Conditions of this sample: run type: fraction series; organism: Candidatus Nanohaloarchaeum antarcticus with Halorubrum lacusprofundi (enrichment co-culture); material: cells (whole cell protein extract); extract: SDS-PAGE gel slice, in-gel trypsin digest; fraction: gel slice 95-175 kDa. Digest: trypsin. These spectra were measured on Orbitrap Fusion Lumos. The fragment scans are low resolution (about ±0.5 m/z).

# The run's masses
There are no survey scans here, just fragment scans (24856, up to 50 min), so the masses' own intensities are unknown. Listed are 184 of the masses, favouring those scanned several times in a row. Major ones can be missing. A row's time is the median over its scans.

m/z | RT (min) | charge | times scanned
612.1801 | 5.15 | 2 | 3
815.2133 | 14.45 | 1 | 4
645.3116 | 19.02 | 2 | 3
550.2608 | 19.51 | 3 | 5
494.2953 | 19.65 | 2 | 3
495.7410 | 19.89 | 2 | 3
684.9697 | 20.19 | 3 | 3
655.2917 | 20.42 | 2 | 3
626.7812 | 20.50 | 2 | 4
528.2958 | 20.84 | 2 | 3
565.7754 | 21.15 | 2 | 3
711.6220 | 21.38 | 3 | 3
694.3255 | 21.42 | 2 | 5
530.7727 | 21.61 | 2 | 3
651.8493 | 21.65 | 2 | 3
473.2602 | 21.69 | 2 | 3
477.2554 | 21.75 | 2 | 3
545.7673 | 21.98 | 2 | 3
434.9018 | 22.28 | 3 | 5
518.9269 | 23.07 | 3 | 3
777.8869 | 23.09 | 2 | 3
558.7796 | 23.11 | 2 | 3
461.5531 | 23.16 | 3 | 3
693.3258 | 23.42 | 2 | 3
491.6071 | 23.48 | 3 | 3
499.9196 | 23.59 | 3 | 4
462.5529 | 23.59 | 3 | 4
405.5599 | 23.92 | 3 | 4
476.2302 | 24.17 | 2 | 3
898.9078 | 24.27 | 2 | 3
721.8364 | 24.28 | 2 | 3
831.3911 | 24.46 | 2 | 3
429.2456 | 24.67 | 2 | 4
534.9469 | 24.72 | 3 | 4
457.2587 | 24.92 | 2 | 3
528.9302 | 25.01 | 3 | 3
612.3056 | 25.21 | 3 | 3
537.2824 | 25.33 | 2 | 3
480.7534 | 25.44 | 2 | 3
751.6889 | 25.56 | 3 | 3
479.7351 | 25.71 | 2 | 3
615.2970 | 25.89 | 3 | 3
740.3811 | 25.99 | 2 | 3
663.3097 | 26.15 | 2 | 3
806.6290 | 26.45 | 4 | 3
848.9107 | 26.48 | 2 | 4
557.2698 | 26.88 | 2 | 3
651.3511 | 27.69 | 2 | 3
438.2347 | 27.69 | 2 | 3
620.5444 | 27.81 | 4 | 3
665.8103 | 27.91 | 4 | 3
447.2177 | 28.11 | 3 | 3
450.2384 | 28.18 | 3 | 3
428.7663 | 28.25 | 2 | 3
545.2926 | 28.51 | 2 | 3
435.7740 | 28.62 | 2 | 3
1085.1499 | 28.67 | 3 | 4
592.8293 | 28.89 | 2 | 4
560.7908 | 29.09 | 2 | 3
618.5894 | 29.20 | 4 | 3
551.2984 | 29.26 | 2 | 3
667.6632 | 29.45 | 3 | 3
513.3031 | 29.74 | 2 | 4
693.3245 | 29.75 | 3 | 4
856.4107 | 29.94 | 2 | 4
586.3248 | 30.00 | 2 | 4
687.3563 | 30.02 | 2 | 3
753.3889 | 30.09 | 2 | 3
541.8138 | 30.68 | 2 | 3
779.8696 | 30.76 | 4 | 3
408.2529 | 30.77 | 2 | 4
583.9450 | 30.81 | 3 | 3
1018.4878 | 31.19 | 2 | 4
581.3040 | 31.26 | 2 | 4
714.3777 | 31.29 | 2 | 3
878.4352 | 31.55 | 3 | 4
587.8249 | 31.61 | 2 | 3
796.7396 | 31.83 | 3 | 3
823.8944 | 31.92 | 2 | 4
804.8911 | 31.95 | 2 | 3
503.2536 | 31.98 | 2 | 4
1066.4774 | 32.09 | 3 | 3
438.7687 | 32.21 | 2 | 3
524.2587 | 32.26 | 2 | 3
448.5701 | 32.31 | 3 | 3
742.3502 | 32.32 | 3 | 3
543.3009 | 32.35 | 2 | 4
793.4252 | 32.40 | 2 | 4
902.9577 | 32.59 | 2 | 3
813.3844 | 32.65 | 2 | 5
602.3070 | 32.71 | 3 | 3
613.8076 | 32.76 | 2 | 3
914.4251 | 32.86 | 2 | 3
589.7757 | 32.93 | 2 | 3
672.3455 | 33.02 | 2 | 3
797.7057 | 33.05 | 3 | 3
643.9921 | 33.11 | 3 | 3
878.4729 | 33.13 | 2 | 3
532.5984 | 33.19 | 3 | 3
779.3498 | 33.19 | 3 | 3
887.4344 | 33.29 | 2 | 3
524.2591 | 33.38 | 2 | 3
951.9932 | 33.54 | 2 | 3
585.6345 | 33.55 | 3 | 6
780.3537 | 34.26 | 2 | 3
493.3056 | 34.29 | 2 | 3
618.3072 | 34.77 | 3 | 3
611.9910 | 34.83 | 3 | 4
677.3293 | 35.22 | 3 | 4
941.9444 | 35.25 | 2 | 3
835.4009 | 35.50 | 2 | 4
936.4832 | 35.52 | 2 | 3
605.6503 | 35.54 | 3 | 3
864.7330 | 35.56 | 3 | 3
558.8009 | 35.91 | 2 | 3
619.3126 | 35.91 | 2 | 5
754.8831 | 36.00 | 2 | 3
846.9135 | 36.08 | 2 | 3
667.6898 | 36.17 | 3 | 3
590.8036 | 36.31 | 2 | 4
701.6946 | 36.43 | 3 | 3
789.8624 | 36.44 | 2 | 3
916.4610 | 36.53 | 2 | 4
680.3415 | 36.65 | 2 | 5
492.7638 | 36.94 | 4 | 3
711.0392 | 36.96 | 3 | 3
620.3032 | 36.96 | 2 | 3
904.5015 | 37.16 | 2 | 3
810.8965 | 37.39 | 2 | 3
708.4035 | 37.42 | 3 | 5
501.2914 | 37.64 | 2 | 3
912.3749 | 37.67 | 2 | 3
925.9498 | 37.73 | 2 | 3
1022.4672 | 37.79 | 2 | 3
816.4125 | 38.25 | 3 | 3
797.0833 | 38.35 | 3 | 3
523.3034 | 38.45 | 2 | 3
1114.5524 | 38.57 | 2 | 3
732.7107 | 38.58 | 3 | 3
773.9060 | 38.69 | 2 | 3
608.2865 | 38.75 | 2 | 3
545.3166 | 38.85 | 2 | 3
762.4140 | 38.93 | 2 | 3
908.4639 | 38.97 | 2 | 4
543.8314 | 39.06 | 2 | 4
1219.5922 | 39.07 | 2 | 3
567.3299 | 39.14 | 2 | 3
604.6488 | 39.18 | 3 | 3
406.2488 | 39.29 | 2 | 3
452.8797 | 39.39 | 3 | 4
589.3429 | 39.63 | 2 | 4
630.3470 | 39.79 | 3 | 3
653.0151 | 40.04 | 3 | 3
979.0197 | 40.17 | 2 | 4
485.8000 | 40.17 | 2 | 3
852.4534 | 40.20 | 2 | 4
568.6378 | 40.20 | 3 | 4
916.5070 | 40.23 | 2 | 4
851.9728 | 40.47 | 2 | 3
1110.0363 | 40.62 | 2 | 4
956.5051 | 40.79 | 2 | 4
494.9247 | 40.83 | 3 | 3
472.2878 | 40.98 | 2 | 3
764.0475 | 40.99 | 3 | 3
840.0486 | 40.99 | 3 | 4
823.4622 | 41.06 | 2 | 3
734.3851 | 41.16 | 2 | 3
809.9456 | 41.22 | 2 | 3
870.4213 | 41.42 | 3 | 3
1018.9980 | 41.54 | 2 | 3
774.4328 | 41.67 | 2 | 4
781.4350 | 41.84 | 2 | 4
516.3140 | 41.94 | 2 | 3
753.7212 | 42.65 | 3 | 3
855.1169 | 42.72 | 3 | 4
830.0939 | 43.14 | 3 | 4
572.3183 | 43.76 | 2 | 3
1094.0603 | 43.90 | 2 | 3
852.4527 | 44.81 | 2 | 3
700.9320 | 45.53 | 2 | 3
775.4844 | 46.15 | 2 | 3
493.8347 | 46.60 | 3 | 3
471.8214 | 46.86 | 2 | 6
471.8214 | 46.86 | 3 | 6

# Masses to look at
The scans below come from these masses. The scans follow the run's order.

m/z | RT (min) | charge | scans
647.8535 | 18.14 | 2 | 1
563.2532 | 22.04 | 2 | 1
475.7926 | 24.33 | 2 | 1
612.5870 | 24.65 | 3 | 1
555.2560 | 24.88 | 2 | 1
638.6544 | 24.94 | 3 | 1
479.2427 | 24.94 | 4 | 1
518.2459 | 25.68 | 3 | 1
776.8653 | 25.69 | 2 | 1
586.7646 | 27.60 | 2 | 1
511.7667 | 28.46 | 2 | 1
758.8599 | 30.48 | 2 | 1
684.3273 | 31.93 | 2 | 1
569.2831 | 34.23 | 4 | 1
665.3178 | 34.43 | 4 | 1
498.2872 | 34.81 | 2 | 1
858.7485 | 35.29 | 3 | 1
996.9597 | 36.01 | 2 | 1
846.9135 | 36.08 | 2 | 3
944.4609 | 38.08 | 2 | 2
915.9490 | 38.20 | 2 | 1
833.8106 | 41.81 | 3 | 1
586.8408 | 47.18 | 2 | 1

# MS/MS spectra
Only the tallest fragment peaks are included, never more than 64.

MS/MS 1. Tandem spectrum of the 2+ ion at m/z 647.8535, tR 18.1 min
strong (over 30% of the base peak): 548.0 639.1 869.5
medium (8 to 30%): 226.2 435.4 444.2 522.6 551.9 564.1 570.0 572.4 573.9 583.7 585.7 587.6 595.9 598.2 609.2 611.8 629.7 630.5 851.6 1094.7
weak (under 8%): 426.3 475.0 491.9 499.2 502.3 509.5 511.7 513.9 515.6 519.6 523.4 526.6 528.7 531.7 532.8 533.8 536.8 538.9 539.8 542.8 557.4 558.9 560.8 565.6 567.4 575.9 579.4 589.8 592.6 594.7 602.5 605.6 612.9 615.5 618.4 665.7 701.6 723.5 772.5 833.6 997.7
Interpreted peaks: none made
Top candidate: no peptide assigned

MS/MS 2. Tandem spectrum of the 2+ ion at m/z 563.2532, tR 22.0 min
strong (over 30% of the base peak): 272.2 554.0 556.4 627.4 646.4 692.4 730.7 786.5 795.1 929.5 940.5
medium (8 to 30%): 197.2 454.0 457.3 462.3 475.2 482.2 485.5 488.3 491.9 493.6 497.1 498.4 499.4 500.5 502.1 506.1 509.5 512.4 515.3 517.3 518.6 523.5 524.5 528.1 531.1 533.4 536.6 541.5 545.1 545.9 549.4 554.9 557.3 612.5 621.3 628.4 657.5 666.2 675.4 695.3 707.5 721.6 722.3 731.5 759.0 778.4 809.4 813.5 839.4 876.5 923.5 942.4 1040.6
Interpreted peaks:
mz,ion
272.2,y2 +PR
621.3,y5 +AYD
692.4,y6 +A
839.4,y7 +M[Oxidation]
940.5,y8 +T
554.0,p-18^2
Top candidate: GQTM[Oxidation]AAYDPR
Estimated confidence: very high
Close rivals: none close

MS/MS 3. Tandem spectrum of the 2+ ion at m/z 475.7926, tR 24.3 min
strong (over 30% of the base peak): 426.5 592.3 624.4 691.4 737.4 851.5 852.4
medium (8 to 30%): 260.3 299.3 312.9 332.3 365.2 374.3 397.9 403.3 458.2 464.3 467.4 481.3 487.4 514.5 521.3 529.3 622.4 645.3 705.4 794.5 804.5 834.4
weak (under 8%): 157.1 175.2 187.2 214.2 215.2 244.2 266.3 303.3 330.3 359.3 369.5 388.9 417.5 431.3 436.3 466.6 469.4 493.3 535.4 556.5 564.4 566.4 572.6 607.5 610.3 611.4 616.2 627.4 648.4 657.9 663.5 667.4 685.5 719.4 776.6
Interpreted peaks:
mz,ion
260.3,y2 +LK
359.3,y3 +V
487.4,y4 +Q
244.2,y4^2
624.4,y5 +H
312.9,y5^2
737.4,y6 +I
794.5,y7 +G
397.9,y7^2
851.5,y8 +G
426.5,y8^2
157.1,b2 +VG
214.2,b3 +G
464.3,b5 +IH
592.3,b6 +Q
691.4,b7 +V
804.5,b8 +L
469.4,y4-18
607.5,y5-17
299.3,a4
436.3,a5
663.5,a7
852.4,y8 iso1
Top candidate: VGGIHQVLK
Estimated confidence: very high
Close rivals: none close

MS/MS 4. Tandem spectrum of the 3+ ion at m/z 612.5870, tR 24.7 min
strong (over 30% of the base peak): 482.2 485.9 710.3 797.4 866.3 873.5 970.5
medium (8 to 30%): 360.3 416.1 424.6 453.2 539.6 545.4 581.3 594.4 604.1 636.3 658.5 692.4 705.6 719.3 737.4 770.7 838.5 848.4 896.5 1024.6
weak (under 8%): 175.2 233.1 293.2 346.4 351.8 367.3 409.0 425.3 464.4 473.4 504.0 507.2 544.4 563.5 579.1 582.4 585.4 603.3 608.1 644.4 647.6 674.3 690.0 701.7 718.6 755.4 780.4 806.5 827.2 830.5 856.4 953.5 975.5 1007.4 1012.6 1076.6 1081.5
Interpreted peaks:
mz,ion
175.2,y1 +R
453.2,y3 +YD
581.3,y4 +Q
710.3,y5 +E
873.5,y6 +Y
970.5,y7 +P
485.9,y7^2
367.3,b3 +NDH
636.3,b6 +DPG
737.4,b7 +T
866.3,b8 +E
856.4,y6-17
953.5,y7-17
1081.5,y8-18
719.3,b7-18
360.3,b7-18^2
848.4,b8-18
424.6,b8-18^2
482.2,b4 or b9^2
692.4,b12^2 or y5-18
582.4,y4 iso1
Top candidate: NDHDPGTEPYEQYDR
Estimated confidence: very high
Close rivals: none close

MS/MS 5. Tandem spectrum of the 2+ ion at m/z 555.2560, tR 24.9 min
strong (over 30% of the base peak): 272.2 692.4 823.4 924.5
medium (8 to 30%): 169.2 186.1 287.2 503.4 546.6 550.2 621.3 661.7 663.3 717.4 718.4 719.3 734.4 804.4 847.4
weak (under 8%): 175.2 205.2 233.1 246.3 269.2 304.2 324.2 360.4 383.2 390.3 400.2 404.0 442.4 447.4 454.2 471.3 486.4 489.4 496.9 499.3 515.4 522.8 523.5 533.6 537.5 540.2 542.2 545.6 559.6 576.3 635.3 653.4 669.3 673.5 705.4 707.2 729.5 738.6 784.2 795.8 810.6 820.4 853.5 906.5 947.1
Compared with scan 2, the neutral mass is about 15.99 Da lighter. Shared peaks include that scan's y2, y5 and y6. Shifted by that mass: that scan's y7 to 823.4, y8 to 924.5.
Interpreted peaks:
mz,ion
175.2,y1 +R
272.2,y2 +P
550.2,y4 +YD
621.3,y5 +A
692.4,y6 +A
823.4,y7 +M
924.5,y8 +T
186.1,b2 +GQ
287.2,b3 +T
489.4,b5 +MA
906.5,y8-18
169.2,b2-17
269.2,b3-18
400.2,b4-18
471.3,b5-18
542.2,b6-18
705.4,b7-18
820.4,b8-18
390.3,a4
546.6,p-18^2
Top candidate: GQTMAAYDPR
Estimated confidence: very high
Close rivals: none close

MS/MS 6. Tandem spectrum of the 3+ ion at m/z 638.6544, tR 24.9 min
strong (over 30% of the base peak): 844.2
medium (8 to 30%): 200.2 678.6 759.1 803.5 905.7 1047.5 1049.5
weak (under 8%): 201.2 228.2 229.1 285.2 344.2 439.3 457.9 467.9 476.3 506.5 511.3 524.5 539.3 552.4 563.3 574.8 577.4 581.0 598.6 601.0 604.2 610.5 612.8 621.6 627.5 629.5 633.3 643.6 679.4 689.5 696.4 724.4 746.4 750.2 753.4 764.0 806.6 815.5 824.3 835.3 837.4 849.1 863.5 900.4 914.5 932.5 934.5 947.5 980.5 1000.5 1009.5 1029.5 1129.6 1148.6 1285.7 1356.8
Interpreted peaks:
mz,ion
476.3,y4
577.4,y5 +T
863.5,y8 +GKT
934.5,y9 +A
467.9,y9^2
1049.5,y10 +D
1148.6,y11 +V
1285.7,y12 +H
643.6,y12^2
1356.8,y13 +A
759.1,y14^2 +C[Carbamidomethyl]
815.5,y15^2 +I
844.2,y16^2 +G
228.2,b2 +NI
285.2,b3 +G
629.5,b6 +IC[Carbamidomethyl]A
980.5,b9 +HVD
746.4,b15-18^2
200.2,a2
837.4,a8
678.6,y6 or y13^2
Top candidate: NIGIC[Carbamidomethyl]AHVDAGKTTATER
Estimated confidence: very high
Close rivals: none close

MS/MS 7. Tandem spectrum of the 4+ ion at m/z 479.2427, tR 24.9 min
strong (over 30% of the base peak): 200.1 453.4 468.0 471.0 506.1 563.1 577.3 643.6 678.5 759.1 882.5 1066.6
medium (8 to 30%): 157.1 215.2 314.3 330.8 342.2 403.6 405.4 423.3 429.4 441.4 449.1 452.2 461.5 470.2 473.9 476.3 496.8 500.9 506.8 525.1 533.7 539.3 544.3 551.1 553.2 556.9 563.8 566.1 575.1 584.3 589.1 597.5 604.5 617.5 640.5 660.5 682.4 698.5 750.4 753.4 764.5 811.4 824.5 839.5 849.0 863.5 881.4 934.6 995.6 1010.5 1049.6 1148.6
Same neutral mass as scan 6, at another charge and at about the same time. Recurring here: that scan's y5, y8, y9, y9^2, y10, y11, y12^2 and y14^2.
Interpreted peaks:
mz,ion
405.4,y3 +TER
476.3,y4 +A
577.3,y5 +T
678.5,y6 +T
863.5,y8 +GK
934.6,y9 +A
468.0,y9^2
1049.6,y10 +D
1148.6,y11 +V
575.1,y11^2
643.6,y12^2 +H
429.4,y12^3
759.1,y14^2 +C[Carbamidomethyl]A
563.1,y16^3 +GI
157.1,y1-18
200.1,a2
660.5,b13-18^2 or y6-18
Top candidate: NIGIC[Carbamidomethyl]AHVDAGKTTATER
Estimated confidence: very high
Close rivals: none close

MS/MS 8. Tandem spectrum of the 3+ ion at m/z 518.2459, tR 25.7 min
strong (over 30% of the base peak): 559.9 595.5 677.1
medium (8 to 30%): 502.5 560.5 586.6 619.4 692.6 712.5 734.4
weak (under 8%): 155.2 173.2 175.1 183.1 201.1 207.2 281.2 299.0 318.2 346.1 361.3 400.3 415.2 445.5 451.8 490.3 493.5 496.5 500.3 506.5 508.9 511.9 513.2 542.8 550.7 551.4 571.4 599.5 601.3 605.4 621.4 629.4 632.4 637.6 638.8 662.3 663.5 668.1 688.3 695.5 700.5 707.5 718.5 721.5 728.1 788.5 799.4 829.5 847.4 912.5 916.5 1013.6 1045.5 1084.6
Interpreted peaks:
mz,ion
175.1,y1 +R
361.3,y3 +SV
490.3,y4 +E
619.4,y5 +E
734.4,y6 +D
847.4,y7 +L
502.5,y8^2 +R
559.9,y9^2 +D
595.5,y10^2 +A
677.1,y11^2 +Y
712.5,y12^2 +A
201.1,b2 +EA
601.3,y5-18
586.6,y10-18^2
183.1,b2-18
1045.5,b9-18
173.2,a2
Top candidate: EAYADRLDEESVR
Estimated confidence: very high
Close rivals: none close

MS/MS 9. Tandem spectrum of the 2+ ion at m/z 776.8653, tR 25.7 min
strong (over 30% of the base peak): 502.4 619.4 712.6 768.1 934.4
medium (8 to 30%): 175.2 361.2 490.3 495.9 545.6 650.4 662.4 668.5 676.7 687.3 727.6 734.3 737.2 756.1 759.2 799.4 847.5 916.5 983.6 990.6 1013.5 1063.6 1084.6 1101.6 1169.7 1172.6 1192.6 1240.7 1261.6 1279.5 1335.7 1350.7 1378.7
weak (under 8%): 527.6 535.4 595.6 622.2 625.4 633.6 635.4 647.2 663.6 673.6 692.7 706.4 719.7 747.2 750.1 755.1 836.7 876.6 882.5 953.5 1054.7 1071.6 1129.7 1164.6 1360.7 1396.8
The same neutral mass as scan 8, at another charge and at about the same time. The peaks in common include scan 8's y3, y4, y5, y6, y7, y8^2, y10^2 and y12^2.
Interpreted peaks:
mz,ion
175.2,y1 +R
361.2,y3 +SV
490.3,y4 +E
619.4,y5 +E
734.3,y6 +D
847.5,y7 +L
502.4,y8^2 +R
595.6,y10^2 +AD
712.6,y12^2 +AY
706.4,b6
934.4,b8 +LD
1063.6,b9 +E
1192.6,b10 +E
1279.5,b11 +S
1378.7,b12 +V
1101.6,y9-17
1172.6,y10-17
1335.7,y11-17
916.5,b8-18
1261.6,b11-18
1360.7,b12-18
1164.6,a10
1350.7,a12
768.1,p-18^2
Top candidate: EAYADRLDEESVR
Estimated confidence: very high
Close rivals: none close

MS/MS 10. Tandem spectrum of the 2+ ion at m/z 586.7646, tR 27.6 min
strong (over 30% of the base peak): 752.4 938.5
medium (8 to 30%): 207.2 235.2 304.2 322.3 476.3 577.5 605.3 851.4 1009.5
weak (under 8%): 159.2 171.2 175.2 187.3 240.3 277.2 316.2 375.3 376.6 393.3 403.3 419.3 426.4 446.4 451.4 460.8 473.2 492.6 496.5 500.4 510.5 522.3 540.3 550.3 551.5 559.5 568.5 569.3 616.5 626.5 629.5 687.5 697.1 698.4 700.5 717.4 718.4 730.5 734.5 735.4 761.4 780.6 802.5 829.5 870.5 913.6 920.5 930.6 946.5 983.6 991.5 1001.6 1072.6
Interpreted peaks:
mz,ion
175.2,y1 +R
476.3,y4 +GDE
605.3,y5 +E
752.4,y6 +F
851.4,y7 +V
938.5,y8 +S
1009.5,y9 +A
235.2,b2 +YA
322.3,b3 +S
735.4,y6-17
920.5,y8-18
460.8,y8-18^2
991.5,y9-18
403.3,b4-18
207.2,a2
393.3,a4
304.2,y2 or b3-18
577.5,p-18^2
Top candidate: YASVFEGDER
Estimated confidence: very high
Close rivals: none close

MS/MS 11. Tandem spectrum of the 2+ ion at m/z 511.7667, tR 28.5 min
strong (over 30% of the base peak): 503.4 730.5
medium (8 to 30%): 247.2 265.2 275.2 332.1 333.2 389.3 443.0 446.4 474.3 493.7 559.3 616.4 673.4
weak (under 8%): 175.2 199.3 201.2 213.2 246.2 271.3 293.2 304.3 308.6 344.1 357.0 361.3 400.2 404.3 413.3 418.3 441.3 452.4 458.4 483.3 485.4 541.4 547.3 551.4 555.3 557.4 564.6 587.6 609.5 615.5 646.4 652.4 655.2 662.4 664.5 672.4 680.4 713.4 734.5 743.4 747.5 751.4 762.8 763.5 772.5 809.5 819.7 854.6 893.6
Interpreted peaks:
mz,ion
175.2,y1 +R
246.2,y2 +A
333.2,y3 +S
446.4,y4 +L
503.4,y5 +G
616.4,y6 +L
673.4,y7 +G
730.5,y8 +G
893.6,y9 +Y
293.2,b2 +EY
485.4,y5-18
713.4,y8-17
275.2,b2-18
332.1,b3-18
389.3,b4-18
559.3,b6-18
672.4,b7-18
265.2,a2
662.4,a7
Top candidate: EYGGLGLSAR
Estimated confidence: very high
Close rivals: none close

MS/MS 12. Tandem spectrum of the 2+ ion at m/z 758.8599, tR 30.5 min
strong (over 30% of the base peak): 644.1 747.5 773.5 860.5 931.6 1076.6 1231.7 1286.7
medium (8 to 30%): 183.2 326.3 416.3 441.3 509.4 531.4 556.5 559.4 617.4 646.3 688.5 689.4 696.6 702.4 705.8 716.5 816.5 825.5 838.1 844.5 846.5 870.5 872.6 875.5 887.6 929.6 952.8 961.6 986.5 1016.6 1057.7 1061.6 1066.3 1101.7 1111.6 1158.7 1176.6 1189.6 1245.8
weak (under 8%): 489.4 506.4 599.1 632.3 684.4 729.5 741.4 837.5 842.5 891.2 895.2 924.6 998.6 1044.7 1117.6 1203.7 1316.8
Interpreted peaks:
mz,ion
416.3,y3 +QLR
531.4,y4 +D
646.3,y5 +D
747.5,y6 +T
846.5,y7 +V
961.6,y8 +D
1076.6,y9 +D
1189.6,y10 +I
1286.7,y11 +P
644.1,y11^2
441.3,b4
986.5,b9
1101.7,b10 +D
729.5,y6-18
Top candidate: ETPIDDVTDDQLR
Estimated confidence: very high
Close rivals: none close

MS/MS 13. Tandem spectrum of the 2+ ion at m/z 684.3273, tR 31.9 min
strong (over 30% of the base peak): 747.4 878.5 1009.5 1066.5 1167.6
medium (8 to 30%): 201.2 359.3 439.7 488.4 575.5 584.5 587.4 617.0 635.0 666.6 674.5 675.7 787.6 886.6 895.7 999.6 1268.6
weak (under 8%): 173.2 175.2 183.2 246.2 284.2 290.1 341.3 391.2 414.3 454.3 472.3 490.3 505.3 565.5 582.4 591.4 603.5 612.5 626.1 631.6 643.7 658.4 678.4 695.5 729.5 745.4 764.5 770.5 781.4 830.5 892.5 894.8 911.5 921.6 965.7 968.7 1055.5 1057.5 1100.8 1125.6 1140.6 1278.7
Interpreted peaks:
mz,ion
175.2,y1 +R
246.2,y2 +A
488.4,y4 +EL
587.4,y5 +V
747.4,y6 +C[Carbamidomethyl]
878.5,y7 +M
439.7,y7^2
1009.5,y8 +M
505.3,y8^2
1066.5,y9 +G
1167.6,y10 +T
584.5,y10^2
1268.6,y11 +T
635.0,y11^2
201.2,b2 +VT
490.3,b5 +TGM
781.4,b7 +MC[Carbamidomethyl]
729.5,y6-18
575.5,y10-18^2
183.2,b2-18
284.2,b3-18
472.3,b5-18
603.5,b6-18
173.2,a2
359.3,y3 or b4
Top candidate: VTTGMMC[Carbamidomethyl]VELAR
Estimated confidence: very high
Close rivals: none close

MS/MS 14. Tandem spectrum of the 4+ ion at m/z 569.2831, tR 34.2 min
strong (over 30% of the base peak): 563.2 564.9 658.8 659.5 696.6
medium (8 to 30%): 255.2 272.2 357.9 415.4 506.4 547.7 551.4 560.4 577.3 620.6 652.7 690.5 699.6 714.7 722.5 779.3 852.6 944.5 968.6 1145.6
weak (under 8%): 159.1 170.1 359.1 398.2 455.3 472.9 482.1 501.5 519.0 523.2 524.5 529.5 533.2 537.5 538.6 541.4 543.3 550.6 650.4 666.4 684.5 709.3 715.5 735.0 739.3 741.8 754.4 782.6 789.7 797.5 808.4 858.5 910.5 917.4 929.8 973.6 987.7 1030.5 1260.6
Interpreted peaks:
mz,ion
506.4,y4
577.3,y5 +A
357.9,y6^2 +H
944.5,y8 +DD
472.9,y8^2
529.5,y9^2 +L
563.2,y15^3
620.6,y17^3 +GD
987.7,y18^2 +D
658.8,y18^3
696.6,y19^3 +L
415.4,b3 +WLD
560.4,y5-17
272.2,a2
968.6,a9
714.7,y6 or b13-17^2
564.9,p-18^4
Top candidate: WLDGDVRGPGYLDDHAFLAR as its M+1 isotope
Estimated confidence: very high
Close rivals: none close

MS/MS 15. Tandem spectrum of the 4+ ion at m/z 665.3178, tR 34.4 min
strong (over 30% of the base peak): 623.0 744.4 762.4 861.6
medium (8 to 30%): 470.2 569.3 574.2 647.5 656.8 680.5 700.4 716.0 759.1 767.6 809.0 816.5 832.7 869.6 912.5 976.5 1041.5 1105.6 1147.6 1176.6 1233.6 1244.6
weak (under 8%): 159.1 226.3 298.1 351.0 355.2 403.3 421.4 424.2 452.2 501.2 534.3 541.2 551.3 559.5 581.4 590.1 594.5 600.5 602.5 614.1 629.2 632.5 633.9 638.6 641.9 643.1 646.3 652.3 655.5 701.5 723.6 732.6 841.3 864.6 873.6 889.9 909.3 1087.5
Interpreted peaks:
mz,ion
1147.6,y10
574.2,y10^2
1244.6,y11 +P
623.0,y11^2
680.5,y12^2 +D
716.0,y13^2 +A
809.0,y14^2 +W
873.6,y15^2 +E
629.2,b5
744.4,b6 +D
421.4,b7^2 +P
912.5,b8 +A
1041.5,b9 +E
159.1,imm(W)
Top candidate: RFPDLDPAEWADPPADTETERTK as its M+1 isotope
Estimated confidence: very high
Close rivals: none close

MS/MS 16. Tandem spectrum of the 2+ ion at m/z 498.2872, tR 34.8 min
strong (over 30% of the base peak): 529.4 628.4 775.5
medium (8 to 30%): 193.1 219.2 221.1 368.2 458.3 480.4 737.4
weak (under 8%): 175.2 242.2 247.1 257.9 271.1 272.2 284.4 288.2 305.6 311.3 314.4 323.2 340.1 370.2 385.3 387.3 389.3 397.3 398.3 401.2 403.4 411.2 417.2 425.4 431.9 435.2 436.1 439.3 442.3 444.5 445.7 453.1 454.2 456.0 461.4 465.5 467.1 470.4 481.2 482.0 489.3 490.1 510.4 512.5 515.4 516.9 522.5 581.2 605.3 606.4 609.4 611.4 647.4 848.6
Interpreted peaks:
mz,ion
175.2,y1 +R
288.2,y2 +L
387.3,y3 +V
458.3,y4 +A
529.4,y5 +A
628.4,y6 +V
775.5,y7 +F
221.1,b2 +GY
368.2,b3 +F
609.4,b6 +VAA
611.4,y6-17
193.1,a2
340.1,a3
439.3,a4
Top candidate: GYFVAAVLR
Estimated confidence: very high
Close rivals: none close

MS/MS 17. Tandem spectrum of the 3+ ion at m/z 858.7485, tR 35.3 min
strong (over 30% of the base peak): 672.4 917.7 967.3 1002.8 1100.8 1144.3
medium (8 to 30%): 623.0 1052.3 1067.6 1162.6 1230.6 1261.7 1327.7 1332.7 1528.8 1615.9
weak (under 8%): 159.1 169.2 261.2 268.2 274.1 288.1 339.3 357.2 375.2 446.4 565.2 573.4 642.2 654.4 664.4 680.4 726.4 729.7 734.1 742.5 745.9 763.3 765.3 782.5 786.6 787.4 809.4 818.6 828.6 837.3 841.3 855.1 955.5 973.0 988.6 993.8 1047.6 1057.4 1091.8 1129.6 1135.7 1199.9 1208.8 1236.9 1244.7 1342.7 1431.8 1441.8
Interpreted peaks:
mz,ion
446.4,y4
672.4,y6 +PE
1129.6,y10
1244.7,y11 +D
623.0,y11^2
680.4,y12^2 +D
786.6,y14^2 +LV
917.7,y16^2 +DF
967.3,y17^2 +V
1002.8,y18^2 +A
1052.3,y19^2 +V
1100.8,y20^2 +P
1144.3,y21^2 +S
1208.8,y22^2 +E
159.1,b2 +TG
288.1,b3 +E
375.2,b4 +S
642.2,b7 +PVA
654.4,y6-18
841.3,y8-17
955.5,y9-18
357.2,b4-18
Top candidate: TGESPVAVDFLVDDRDADPETVAR
Estimated confidence: very high
Close rivals: none close

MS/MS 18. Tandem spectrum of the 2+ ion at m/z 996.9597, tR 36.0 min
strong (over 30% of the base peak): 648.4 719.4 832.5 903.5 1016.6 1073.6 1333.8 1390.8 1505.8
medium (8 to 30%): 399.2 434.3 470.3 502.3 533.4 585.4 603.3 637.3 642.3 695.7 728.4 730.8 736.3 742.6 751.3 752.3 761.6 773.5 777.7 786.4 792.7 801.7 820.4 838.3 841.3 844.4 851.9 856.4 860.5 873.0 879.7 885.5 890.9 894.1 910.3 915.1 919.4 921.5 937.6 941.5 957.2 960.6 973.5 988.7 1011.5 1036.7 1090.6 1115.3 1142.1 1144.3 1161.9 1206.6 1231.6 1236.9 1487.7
Interpreted peaks:
mz,ion
434.3,y4
533.4,y5 +V
648.4,y6 +D
719.4,y7 +A
832.5,y8 +L
903.5,y9 +A
1016.6,y10 +L
1073.6,y11 +G
1236.9,y12 +Y
1333.8,y13 +P
1390.8,y14 +G
1505.8,y15 +D
603.3,b6
1090.6,b11
885.5,y9-18
399.2,b4-18
642.3,b7-18
Top candidate: EGDDADGPYGLALADVTTGR
Estimated confidence: very high
Close rivals: none close

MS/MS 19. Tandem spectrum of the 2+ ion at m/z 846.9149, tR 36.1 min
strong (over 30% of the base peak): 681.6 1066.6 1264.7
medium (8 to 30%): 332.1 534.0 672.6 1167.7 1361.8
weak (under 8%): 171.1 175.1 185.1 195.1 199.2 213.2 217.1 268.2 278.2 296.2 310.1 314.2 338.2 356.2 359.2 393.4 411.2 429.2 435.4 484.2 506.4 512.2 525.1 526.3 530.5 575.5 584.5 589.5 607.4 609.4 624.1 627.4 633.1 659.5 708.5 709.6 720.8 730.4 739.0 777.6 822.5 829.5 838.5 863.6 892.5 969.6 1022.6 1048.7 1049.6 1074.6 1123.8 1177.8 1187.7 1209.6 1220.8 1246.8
Interpreted peaks:
mz,ion
175.1,y1 +R
435.4,y3 +FI
607.4,y5 +TA
708.5,y6 +T
822.5,y7 +N
969.6,y8 +F
1066.6,y9 +P
534.0,y9^2
1167.7,y10 +T
584.5,y10^2
1264.7,y11 +P
633.1,y11^2
1361.8,y12 +P
681.6,y12^2
332.1,b3 +TDD
429.2,b4 +P
526.3,b5 +P
627.4,b6 +T
1048.7,y9-18
575.5,y10-18^2
1246.8,y11-18
672.6,y12-18^2
411.2,b4-18
709.6,y6 iso1
Top candidate: TDDPPTPFNTTAFIR
Estimated confidence: very high
Close rivals: none close

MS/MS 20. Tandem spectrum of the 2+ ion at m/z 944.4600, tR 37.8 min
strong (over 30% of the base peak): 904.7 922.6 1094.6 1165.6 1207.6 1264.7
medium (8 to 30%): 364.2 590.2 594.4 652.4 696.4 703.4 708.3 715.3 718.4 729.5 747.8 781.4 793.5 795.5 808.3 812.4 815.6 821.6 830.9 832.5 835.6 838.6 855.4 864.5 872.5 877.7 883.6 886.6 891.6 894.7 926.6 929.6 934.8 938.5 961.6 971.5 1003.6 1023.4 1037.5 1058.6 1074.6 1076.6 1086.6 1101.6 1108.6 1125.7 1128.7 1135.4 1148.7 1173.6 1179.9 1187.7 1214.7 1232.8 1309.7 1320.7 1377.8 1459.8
Interpreted peaks:
mz,ion
696.4,y6
922.6,y8 +PE
1094.6,y9 +D[Carbamidomethyl]
1165.6,y10 +A
1264.7,y11 +V
1377.8,y12 +L
364.2,b3 +TFD
938.5,a8
Top candidate: TFDFLVAD[Carbamidomethyl]PETGYTVR
Estimated confidence: very low
Close rivals: none close

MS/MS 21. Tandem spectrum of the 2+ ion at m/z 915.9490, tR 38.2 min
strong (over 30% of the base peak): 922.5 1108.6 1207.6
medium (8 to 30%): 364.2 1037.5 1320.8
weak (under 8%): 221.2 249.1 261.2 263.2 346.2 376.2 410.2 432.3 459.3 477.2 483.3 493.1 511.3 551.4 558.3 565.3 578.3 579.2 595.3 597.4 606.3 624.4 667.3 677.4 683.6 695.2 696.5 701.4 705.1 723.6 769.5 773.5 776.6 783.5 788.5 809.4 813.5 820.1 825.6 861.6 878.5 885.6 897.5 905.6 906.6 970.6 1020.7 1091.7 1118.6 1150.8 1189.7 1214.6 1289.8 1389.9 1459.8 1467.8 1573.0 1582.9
Interpreted peaks:
mz,ion
595.3,y5
696.5,y6 +T
922.5,y8 +PE
1037.5,y9 +D
1108.6,y10 +A
1207.6,y11 +V
1320.8,y12 +L
1467.8,y13 +F
1582.9,y14 +D
249.1,b2 +TF
364.2,b3 +D
511.3,b4 +F
624.4,b5 +L
578.3,y5-17
905.6,y8-17
1189.7,y11-18
346.2,b3-18
493.1,b4-18
606.3,b5-18
776.6,b7-18
221.2,a2
483.3,a4
906.6,y8-17 iso1
Top candidate: TFDFLVADPETGYTVR
Estimated confidence: very high
Close rivals: none close

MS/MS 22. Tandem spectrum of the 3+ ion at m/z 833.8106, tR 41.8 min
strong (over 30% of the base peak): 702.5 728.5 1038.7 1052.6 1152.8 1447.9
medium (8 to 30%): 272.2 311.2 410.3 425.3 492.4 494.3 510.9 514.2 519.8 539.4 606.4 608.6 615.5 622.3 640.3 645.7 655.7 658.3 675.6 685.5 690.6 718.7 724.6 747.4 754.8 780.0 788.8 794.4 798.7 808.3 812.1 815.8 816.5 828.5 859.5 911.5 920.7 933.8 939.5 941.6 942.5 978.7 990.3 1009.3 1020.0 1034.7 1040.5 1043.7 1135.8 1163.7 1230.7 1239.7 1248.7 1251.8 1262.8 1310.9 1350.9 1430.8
Interpreted peaks:
mz,ion
272.2,y2 +PR
514.2,y4 +IE
615.5,y5 +T
728.5,y6 +L
941.6,y8 +NV
1038.7,y9 +P
519.8,y9^2
1152.8,y10 +N
1251.8,y11 +V
1350.9,y12 +V
1447.9,y13 +P
724.6,y13^2
658.3,b7
939.5,b10 +PAL
1052.6,b11 +L
1248.7,b13 +PV
780.0,b16^2 +VNP
1430.8,y13-17
311.2,b4-18
410.3,b5-18
539.4,b6-18
1034.7,b11-18
911.5,a10
Top candidate: AGVTVETPALLPVVNPNVLTIEPR
Estimated confidence: very high
Close rivals: none close

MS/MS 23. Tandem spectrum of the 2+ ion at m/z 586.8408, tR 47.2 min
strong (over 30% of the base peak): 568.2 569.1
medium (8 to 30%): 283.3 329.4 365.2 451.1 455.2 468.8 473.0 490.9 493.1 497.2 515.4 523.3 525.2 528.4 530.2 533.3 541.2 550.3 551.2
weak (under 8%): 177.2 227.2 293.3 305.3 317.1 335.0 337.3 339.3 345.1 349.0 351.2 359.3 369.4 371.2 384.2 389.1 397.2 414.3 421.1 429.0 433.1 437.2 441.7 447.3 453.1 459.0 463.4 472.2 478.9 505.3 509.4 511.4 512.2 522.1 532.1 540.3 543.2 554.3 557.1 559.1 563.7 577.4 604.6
Interpreted peaks: none made
Top candidate: not identified

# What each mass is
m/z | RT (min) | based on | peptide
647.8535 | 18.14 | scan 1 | no label
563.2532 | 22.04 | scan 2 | GQTM[Oxidation]AAYDPR
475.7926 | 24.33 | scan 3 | VGGIHQVLK
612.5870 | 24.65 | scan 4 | NDHDPGTEPYEQYDR
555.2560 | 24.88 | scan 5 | GQTMAAYDPR
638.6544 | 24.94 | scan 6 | NIGIC[Carbamidomethyl]AHVDAGKTTATER
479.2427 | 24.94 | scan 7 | NIGIC[Carbamidomethyl]AHVDAGKTTATER
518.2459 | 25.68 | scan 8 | EAYADRLDEESVR
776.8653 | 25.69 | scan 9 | EAYADRLDEESVR
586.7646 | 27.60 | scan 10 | YASVFEGDER
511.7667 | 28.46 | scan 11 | EYGGLGLSAR
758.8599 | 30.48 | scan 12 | ETPIDDVTDDQLR
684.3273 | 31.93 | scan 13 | VTTGMMC[Carbamidomethyl]VELAR
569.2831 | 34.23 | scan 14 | WLDGDVRGPGYLDDHAFLAR as its M+1 isotope
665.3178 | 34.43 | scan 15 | RFPDLDPAEWADPPADTETERTK as its M+1 isotope
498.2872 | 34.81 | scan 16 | GYFVAAVLR
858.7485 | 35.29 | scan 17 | TGESPVAVDFLVDDRDADPETVAR
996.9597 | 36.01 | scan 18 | EGDDADGPYGLALADVTTGR
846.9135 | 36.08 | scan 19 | TDDPPTPFNTTAFIR
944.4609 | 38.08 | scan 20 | TFDFLVAD[Carbamidomethyl]PETGYTVR (only a guess)
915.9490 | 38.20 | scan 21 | TFDFLVADPETGYTVR
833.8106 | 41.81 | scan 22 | AGVTVETPALLPVVNPNVLTIEPR
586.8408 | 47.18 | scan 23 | no label